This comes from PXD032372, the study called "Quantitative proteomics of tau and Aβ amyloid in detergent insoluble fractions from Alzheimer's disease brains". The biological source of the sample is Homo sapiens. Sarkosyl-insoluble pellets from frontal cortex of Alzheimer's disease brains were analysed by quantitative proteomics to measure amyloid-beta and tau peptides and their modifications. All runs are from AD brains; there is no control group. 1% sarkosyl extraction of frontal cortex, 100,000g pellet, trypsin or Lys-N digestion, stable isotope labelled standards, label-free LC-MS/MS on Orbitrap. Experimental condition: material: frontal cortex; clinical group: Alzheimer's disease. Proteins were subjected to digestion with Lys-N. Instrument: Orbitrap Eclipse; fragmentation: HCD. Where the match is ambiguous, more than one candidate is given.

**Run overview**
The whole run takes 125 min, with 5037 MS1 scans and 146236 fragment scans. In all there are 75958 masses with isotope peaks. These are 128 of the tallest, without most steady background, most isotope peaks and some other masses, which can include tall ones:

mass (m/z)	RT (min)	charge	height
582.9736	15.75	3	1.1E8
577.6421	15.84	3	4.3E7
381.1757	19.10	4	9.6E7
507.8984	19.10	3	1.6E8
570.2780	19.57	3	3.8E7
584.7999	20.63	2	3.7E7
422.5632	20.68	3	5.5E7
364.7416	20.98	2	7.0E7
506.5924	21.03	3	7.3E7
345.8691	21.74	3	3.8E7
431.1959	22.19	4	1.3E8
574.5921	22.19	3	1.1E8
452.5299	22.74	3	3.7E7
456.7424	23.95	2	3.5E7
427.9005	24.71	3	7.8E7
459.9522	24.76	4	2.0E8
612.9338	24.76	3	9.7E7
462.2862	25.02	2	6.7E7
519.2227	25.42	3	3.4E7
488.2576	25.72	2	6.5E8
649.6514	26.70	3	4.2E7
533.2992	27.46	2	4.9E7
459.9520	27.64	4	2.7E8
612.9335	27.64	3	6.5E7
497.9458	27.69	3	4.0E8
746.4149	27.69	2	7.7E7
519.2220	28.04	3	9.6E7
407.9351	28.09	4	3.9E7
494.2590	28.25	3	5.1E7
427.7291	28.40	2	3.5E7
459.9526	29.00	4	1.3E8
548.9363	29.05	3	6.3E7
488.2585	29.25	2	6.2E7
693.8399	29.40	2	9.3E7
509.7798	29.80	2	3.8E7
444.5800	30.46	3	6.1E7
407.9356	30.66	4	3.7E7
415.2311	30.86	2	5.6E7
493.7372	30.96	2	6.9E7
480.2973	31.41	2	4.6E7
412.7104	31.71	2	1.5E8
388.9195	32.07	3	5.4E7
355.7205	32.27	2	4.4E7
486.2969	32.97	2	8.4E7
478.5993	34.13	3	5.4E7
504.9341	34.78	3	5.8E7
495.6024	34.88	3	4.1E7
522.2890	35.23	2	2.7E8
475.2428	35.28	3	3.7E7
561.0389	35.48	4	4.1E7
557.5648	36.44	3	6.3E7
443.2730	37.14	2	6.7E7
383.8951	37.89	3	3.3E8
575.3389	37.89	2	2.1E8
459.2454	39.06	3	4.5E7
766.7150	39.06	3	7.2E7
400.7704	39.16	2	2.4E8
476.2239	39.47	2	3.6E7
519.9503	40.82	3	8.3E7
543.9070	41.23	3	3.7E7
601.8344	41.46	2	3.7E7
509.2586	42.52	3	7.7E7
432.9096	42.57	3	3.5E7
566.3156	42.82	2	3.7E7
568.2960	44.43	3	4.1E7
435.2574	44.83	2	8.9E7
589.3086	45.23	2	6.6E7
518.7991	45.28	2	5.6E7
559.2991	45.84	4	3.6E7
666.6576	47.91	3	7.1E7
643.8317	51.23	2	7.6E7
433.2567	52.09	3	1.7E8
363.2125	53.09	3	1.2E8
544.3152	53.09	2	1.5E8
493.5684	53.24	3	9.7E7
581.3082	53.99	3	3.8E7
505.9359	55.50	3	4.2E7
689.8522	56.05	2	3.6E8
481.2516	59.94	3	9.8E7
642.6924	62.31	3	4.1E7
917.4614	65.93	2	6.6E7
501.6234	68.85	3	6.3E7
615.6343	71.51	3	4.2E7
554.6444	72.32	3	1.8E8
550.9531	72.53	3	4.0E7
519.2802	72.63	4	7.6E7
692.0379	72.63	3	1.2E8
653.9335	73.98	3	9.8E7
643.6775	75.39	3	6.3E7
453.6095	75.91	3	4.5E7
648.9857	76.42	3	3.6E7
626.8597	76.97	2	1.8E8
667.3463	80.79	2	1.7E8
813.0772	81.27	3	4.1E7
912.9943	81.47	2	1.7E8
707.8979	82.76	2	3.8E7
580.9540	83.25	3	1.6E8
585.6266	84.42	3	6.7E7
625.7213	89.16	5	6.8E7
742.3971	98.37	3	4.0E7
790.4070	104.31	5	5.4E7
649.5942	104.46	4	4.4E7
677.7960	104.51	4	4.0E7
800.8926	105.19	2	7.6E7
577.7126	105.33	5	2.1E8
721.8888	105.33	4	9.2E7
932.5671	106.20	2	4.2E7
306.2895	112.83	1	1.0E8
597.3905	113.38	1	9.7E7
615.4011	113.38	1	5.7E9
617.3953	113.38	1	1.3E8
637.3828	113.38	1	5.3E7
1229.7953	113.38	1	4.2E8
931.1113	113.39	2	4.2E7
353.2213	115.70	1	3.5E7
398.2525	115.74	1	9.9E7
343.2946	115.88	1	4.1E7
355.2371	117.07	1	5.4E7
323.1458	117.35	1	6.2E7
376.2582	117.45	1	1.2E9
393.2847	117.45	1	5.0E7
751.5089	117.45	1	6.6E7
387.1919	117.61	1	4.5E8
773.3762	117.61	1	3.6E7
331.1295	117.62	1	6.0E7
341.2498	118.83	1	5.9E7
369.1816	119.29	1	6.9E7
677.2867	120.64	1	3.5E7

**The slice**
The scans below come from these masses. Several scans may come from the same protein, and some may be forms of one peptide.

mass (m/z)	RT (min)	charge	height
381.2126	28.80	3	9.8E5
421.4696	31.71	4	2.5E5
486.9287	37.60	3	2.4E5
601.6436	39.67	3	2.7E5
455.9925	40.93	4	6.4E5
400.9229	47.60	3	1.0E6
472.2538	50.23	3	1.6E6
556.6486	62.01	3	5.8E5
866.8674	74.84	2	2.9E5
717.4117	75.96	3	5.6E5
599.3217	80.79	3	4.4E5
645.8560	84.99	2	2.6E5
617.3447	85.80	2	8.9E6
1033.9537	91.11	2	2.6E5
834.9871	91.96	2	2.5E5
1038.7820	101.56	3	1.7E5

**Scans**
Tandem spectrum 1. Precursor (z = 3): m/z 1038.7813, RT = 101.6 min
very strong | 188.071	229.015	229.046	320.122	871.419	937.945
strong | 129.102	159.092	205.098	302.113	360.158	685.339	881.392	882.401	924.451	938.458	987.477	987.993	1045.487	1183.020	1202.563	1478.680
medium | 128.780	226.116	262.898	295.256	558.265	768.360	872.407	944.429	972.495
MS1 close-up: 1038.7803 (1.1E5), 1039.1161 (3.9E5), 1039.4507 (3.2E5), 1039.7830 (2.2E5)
Assignments:
- 205.098: y1 +W
- 320.122: y2 +D
- 685.339: b6
- 871.419: b8 +AD
- 558.265: b10²⁺ +PF
- 1202.563: b11 +S
- 1478.680: b13 +FE
- 768.360: b14²⁺ +G
- 881.392: b16²⁺ +PE
- 937.945: b17²⁺ +I
- 987.477: b18²⁺ +V
- 302.113: y2-H2O
- 872.407: b16-H2O²⁺
- 360.158: internal DPF
- 159.092: immonium W
Sequences that fit:
1. KSEPDKADPFSFEGPEIVDC[+57.0215]DGC[+57.0215]TIDW 90%
Source protein: Nucleosome assembly protein 1-like 4 (NAP1L4, Q99733)

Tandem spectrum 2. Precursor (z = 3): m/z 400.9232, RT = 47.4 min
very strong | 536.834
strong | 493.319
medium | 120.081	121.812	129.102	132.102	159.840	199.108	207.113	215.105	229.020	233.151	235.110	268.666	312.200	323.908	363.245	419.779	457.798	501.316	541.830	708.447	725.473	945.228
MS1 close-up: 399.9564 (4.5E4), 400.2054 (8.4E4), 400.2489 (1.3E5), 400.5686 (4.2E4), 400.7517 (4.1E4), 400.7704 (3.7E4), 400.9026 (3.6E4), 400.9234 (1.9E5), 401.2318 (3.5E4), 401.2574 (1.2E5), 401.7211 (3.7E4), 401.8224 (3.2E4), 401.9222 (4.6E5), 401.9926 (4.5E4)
Assignments:
- 725.473: y6
- 363.245: y6²⁺
- 419.779: y7²⁺ +L
- 493.319: y8²⁺ +F
- 536.834: y9²⁺ +S
- 708.447: y6-NH3
- 199.108: b2-NH3
- 207.113: internal SF-CO
- 235.110: internal SF
- 120.081: immonium F
Sequences that fit:
1. KSFLPLIRRA 90%
Source protein: D-beta-hydroxybutyrate dehydrogenase, mitochondrial (BDH1, Q02338)

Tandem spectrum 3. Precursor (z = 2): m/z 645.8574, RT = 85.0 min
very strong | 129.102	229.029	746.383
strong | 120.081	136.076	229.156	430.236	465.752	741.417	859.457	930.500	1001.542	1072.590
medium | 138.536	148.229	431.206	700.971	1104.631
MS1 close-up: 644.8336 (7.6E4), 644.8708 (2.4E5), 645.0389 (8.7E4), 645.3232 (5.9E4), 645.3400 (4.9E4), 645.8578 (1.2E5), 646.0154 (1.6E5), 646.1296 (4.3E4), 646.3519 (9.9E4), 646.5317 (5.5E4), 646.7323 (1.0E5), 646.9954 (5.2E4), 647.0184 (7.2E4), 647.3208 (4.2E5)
Assignments:
- 746.383: b7
- 859.457: b8 +I
- 430.236: b8²⁺
- 930.500: b9 +A
- 465.752: b9²⁺
- 1001.542: b10 +A
- 1072.590: b11 +A
- 120.081: immonium F
Sequences that fit:
1. KD[+57.0215]FLAGGIAAAIS 25%
2. AKDFLAGGVAAAIS 5%
The fragments do not clearly separate these candidates.
Source protein: ADP/ATP translocase 3 (SLC25A6, P12236), if the peptide is right

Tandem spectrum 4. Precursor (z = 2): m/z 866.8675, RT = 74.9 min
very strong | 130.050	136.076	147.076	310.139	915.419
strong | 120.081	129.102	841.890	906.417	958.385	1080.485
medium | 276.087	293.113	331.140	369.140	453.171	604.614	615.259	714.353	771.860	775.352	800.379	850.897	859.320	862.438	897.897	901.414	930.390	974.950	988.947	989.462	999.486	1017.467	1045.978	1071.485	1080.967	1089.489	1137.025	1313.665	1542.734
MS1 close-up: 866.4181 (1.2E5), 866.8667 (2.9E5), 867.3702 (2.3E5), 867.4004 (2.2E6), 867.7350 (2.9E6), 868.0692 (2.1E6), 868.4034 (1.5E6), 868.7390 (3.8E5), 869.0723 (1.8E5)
Assignments:
- 775.352: y8
- 453.171: b4
- 859.320: b8
- 958.385: b9 +V
- 930.390: a9
- 120.081: immonium F
Sequences that fit:
1. [+42.0106]-ADHSFSDGVPSDSVEAA 60%
Source protein: Nucleosome assembly protein 1-like 4 (NAP1L4, Q99733), if the peptide is right

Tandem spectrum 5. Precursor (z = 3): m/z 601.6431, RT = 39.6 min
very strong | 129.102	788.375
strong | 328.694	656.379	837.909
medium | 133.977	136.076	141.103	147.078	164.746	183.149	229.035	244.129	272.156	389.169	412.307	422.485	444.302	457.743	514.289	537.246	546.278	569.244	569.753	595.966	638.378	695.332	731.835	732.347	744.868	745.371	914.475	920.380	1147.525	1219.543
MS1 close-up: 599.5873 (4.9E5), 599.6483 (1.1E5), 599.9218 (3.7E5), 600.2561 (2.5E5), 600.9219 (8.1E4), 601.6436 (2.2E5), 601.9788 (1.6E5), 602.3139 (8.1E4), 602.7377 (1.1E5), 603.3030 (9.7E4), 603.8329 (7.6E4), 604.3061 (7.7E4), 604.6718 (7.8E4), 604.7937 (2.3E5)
Assignments:
- 444.302: y3 +RRL
- 656.379: y5 +PD
- 328.694: y5²⁺
- 695.332: y12²⁺
- 744.868: y13²⁺ +V
- 788.375: y14²⁺ +S
- 837.909: y15²⁺ +V
- 1147.525: b11
- 595.966: prec-NH3³⁺
- 745.371: y13²⁺+i
Sequences that fit:
1. KVSVNSLC[+57.0215]SGDPDRRL 90%
Source protein: Copine-4 (CPNE4, Q96A23)

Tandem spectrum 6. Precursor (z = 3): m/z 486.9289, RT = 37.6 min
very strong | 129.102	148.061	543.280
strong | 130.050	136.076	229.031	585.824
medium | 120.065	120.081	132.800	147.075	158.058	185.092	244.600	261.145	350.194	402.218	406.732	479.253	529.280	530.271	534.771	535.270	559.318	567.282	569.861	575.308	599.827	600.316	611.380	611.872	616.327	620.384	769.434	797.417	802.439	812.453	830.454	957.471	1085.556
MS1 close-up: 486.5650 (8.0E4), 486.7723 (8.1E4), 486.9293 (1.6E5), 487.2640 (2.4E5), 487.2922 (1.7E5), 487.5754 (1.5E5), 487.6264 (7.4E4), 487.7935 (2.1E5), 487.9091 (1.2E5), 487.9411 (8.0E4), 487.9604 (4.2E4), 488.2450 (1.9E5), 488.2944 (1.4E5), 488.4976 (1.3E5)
Assignments:
- 148.061: y1 +E
- 261.145: y2 +L
- 529.280: y9²⁺
- 585.824: y10²⁺ +L
- 402.218: b3 +KC[+57.0215]L
- 479.253: b8²⁺
- 1085.556: b9 +Q
- 543.280: b9²⁺
- 599.827: b10²⁺ +I
- 130.050: y1-H2O
- 534.771: b9-NH3²⁺
- 535.270: b9-NH3²⁺+i
Sequences that fit:
1. KC[+57.0215]LAAREQQILE 99%
Source protein: MAP7 domain-containing protein 2 (MAP7D2, Q96T17)

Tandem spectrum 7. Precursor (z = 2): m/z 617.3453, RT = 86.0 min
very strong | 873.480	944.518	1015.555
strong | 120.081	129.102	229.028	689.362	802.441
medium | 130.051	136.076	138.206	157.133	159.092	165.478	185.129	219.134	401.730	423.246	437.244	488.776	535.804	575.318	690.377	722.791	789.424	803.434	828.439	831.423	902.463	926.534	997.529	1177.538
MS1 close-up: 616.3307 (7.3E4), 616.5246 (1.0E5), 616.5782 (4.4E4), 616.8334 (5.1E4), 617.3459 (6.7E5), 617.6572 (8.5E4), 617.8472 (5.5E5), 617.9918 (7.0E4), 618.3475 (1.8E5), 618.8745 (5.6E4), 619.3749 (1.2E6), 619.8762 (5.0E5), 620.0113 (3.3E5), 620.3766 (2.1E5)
Assignments:
- 219.134: y2 +IS
- 575.318: b5
- 689.362: b7 +GG
- 802.441: b8 +I
- 401.730: b8²⁺
- 873.480: b9 +A
- 437.244: b9²⁺
- 944.518: b10 +A
- 1015.555: b11 +A
- 157.133: internal LA-CO
- 185.129: internal LA
- 120.081: immonium F
Sequences that fit:
1. KDFLAGGIAAAIS 99%
Source protein: ADP/ATP translocase 3 (SLC25A6, P12236)

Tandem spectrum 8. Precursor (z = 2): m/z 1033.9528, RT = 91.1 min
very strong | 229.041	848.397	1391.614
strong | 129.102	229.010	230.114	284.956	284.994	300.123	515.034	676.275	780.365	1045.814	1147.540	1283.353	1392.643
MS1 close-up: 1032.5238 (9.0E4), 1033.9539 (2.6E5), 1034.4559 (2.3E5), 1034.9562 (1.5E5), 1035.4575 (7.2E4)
Assignments:
- 676.275: y6
- 848.397: b7
- 1147.540: b9 +WL
- 1391.614: b11 +ED
- 230.114: y2-H2O
Sequences that fit:
1. KIC[+57.0215]DPYAWLEDPDSEQT 60%
Source protein: Prolyl endopeptidase (PREP, P48147), if the peptide is right

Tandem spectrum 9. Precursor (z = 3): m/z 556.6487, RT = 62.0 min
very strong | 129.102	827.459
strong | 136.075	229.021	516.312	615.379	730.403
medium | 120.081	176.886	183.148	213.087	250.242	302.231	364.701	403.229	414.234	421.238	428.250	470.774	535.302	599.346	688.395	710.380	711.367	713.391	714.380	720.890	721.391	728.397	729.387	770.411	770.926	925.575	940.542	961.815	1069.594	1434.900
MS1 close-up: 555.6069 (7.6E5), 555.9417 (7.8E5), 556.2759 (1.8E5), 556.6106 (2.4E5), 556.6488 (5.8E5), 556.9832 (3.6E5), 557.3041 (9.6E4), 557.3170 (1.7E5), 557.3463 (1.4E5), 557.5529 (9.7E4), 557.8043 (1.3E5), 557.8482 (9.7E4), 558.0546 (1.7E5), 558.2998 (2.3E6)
Assignments:
- 403.229: y3 +ERV
- 516.312: y4 +L
- 615.379: y5 +V
- 730.403: y6 +D
- 827.459: y7 +P
- 414.234: y7²⁺
- 940.542: y8 +L
- 470.774: y8²⁺
- 1069.594: y9 +E
- 535.302: y9²⁺
- 720.890: y13²⁺
- 770.411: y14²⁺ +V
- 599.346: b6
- 728.397: b7 +E
- 364.701: b7²⁺
- 421.238: b8²⁺ +L
- 713.391: y6-NH3
- 710.380: b7-H2O
- 711.367: b7-NH3
- 213.087: internal PD
- 721.391: y13²⁺+i
Sequences that fit:
1. KVDGAKELPDVLERV 99%
Source protein: Prolyl endopeptidase (PREP, P48147)

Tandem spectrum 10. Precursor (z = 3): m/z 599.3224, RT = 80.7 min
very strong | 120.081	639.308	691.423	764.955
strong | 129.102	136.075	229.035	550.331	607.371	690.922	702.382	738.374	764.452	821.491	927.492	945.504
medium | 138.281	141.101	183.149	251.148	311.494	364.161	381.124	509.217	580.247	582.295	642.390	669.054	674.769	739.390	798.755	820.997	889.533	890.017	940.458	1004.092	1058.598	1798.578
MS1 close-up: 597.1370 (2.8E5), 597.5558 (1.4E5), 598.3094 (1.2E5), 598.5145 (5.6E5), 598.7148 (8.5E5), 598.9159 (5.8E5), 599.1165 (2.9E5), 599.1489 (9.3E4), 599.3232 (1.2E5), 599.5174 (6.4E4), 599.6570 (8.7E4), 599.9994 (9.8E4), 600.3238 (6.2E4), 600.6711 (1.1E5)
Assignments:
- 582.295: y5
- 639.308: y6 +G
- 738.374: y7 +V
- 702.382: b6
- 945.504: b9 +VGS
- 1058.598: b10 +I
- 129.102: y1-H2O
- 927.492: b9-H2O
- 120.081: immonium F
- 136.075: immonium Y
Sequences that fit:
1. KTFPLDVGSIVGYSGQK 90%
Source protein: Prolyl endopeptidase (PREP, P48147)

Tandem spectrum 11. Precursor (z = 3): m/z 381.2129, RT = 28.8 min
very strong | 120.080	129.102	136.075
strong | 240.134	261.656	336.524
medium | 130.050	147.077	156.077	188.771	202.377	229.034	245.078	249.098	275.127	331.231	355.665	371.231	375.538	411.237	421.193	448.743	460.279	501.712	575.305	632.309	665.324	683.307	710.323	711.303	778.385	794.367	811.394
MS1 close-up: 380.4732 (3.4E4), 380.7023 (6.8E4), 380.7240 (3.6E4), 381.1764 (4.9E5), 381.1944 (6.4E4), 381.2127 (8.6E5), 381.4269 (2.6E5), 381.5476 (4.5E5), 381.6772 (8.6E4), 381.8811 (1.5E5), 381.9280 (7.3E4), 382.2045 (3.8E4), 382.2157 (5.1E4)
Assignments:
- 331.231: y3 +KIA
- 460.279: y4 +E
- 575.305: y5 +D
- 129.102: b2²⁺ +KK
- 811.394: b6
- 665.324: b5-NH3
- 794.367: b6-NH3
- 375.538: prec-NH3³⁺
- 245.078: internal DE
- 371.231: internal EKI
- 120.080: immonium F
- 136.075: immonium Y
Sequences that fit:
1. KKYFDEKIA 99%
Source protein: D-beta-hydroxybutyrate dehydrogenase, mitochondrial (BDH1, Q02338)

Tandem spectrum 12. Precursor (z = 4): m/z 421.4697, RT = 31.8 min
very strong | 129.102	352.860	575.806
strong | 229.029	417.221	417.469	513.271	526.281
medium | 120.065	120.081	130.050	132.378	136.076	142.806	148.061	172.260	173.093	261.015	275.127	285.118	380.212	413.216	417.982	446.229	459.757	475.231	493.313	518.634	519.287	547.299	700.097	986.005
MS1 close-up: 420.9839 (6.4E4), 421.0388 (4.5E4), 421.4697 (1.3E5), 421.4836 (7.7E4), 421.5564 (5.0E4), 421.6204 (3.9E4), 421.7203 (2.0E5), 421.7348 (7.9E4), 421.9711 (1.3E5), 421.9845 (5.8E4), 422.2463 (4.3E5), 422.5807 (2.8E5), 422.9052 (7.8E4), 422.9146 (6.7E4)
Assignments: no assignments
Sequences that fit: none found

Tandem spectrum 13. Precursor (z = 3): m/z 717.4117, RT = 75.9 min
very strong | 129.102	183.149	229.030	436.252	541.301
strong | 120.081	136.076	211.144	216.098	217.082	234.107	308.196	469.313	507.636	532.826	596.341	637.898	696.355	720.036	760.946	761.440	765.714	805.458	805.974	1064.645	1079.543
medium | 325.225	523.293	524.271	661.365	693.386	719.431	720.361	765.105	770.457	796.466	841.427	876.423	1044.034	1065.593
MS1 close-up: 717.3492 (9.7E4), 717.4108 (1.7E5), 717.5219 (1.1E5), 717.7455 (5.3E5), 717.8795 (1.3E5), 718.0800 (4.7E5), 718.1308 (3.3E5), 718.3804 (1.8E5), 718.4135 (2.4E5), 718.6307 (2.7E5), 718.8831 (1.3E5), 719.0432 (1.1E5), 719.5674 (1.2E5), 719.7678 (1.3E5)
Assignments:
- 234.107: y2 +QS
- 541.301: y5 +PPL
- 469.313: b4
- 1064.645: b9
- 532.826: b9²⁺
- 637.898: b11²⁺ +PI
- 719.431: b12²⁺ +Y
- 805.458: b14²⁺ +TA
- 216.098: y2-H2O
- 217.082: y2-NH3
- 523.293: y5-H2O
- 524.271: y5-NH3
- 696.355: y7-NH3
- 120.081: b2-H2O²⁺
- 760.946: b13-H2O²⁺
- 761.440: b13-NH3²⁺
- 796.466: b14-H2O²⁺
- 183.149: internal LP-CO
- 211.144: internal LP
- 308.196: internal PPL
- 325.225: internal VKP
- 436.252: internal PPLQ
- 136.076: immonium Y
Sequences that fit:
1. KQLVKPEQLPIYTAPPLQS 90%
Source protein: MICOS complex subunit MIC27 (APOOL, Q6UXV4)

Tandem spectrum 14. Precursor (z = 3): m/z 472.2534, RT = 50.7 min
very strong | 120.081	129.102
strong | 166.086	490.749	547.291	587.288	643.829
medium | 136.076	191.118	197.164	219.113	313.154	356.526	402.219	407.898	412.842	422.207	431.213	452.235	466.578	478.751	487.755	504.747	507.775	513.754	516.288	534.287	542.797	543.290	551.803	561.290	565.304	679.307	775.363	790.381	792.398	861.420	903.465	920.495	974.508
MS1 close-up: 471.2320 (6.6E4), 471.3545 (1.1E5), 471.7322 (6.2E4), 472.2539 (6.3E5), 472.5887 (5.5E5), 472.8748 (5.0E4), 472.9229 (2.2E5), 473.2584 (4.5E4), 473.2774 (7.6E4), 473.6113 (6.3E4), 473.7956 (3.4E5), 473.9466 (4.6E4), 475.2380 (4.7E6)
Assignments:
- 166.086: y1 +F
- 313.154: y2 +F
- 513.754: y9²⁺
- 587.288: y10²⁺ +F
- 643.829: y11²⁺ +I
- 903.465: b8
- 452.235: b8²⁺
- 516.288: b9²⁺ +K
- 551.803: b10²⁺ +A
- 504.747: y9-H2O²⁺
- 507.775: b9-NH3²⁺
- 542.797: b10-H2O²⁺
- 543.290: b10-NH3²⁺
- 466.578: prec-NH3³⁺
- 191.118: internal AF-CO
- 219.113: internal AF
- 120.081: immonium F
Sequences that fit:
1. KIFRDEGGKAFF 99%
Source protein: ADP/ATP translocase 3 (SLC25A6, P12236)

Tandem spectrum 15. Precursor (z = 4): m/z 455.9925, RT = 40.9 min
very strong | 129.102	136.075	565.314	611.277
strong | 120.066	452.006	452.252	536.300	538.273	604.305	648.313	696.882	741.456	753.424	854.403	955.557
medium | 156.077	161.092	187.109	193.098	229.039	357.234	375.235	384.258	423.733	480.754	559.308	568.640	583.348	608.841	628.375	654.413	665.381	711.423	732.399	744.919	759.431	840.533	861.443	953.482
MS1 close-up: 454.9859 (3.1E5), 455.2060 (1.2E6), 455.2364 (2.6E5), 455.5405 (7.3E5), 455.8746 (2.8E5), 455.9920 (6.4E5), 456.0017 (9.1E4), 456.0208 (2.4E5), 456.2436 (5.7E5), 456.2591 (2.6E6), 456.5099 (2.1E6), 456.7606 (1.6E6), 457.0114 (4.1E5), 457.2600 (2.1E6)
Assignments: no assignments
Sequences that fit: unassigned

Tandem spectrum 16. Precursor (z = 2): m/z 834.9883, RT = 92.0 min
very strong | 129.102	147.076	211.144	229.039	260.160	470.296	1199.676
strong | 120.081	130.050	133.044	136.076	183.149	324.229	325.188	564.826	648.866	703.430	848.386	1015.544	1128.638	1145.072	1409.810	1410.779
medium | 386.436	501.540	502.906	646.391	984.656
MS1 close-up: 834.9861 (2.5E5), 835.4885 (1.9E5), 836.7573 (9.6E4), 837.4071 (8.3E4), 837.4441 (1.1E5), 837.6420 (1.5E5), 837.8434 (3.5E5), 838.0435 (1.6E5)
Assignments:
- 147.076: y1 +Q
- 260.160: y2 +I
- 470.296: y4 +PI
- 646.391: b5
- 1128.638: b10
- 564.826: b10²⁺
- 1199.676: b11 +A
- 648.866: b12²⁺ +P
- 1409.810: b13 +I
- 130.050: y1-NH3
- 183.149: internal PI-CO
- 211.144: internal PI
- 324.229: internal PII
- 136.076: immonium Y
Sequences that fit:
1. KLQLYGPTNIAPIIQ 99%
Source protein: Copine-4 (CPNE4, Q96A23)

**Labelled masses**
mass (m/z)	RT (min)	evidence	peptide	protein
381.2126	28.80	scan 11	KKYFDEKIA	BDH1
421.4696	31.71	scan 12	unlabelled	-
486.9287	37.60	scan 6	KC[+57.0215]LAAREQQILE	MAP7D2
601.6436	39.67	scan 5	KVSVNSLC[+57.0215]SGDPDRRL	CPNE4
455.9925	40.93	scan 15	unlabelled	-
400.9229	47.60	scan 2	KSFLPLIRRA	BDH1
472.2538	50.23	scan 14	KIFRDEGGKAFF	SLC25A6
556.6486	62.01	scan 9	KVDGAKELPDVLERV	PREP
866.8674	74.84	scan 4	[+42.0106]-ADHSFSDGVPSDSVEAA (uncertain)	NAP1L4, if the peptide is right
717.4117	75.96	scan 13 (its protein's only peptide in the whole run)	KQLVKPEQLPIYTAPPLQS	APOOL (rests on one peptide)
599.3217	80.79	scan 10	KTFPLDVGSIVGYSGQK	PREP
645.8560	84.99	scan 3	KD[+57.0215]FLAGGIAAAIS (only a guess)	SLC25A6, if the peptide is right
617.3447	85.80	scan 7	KDFLAGGIAAAIS	SLC25A6
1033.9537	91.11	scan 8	KIC[+57.0215]DPYAWLEDPDSEQT (uncertain)	PREP, if the peptide is right
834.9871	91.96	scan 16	KLQLYGPTNIAPIIQ	CPNE4
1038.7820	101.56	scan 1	KSEPDKADPFSFEGPEIVDC[+57.0215]DGC[+57.0215]TIDW	NAP1L4

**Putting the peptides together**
- Scans 2 and 11: 2 peptides of D-beta-hydroxybutyrate dehydrogenase, mitochondrial (BDH1, Q02338). These scans cover residues 177-186 and 274-282 of its 343 residues.
- Scans 5 and 16: 2 peptides of Copine-4 (CPNE4, Q96A23). These scans cover residues 211-226 and 404-418 of its 557 residues.
- Scans 7 and 14: 2 peptides of ADP/ATP translocase 3 (SLC25A6, P12236). These scans cover residues 10-22 and 260-271 of its 298 residues. Scan 3 may belong here too.
- Scans 9 and 10: 2 peptides of Prolyl endopeptidase (PREP, P48147). These scans cover residues 157-171 and 373-389 of its 710 residues. Scan 8 may belong here too.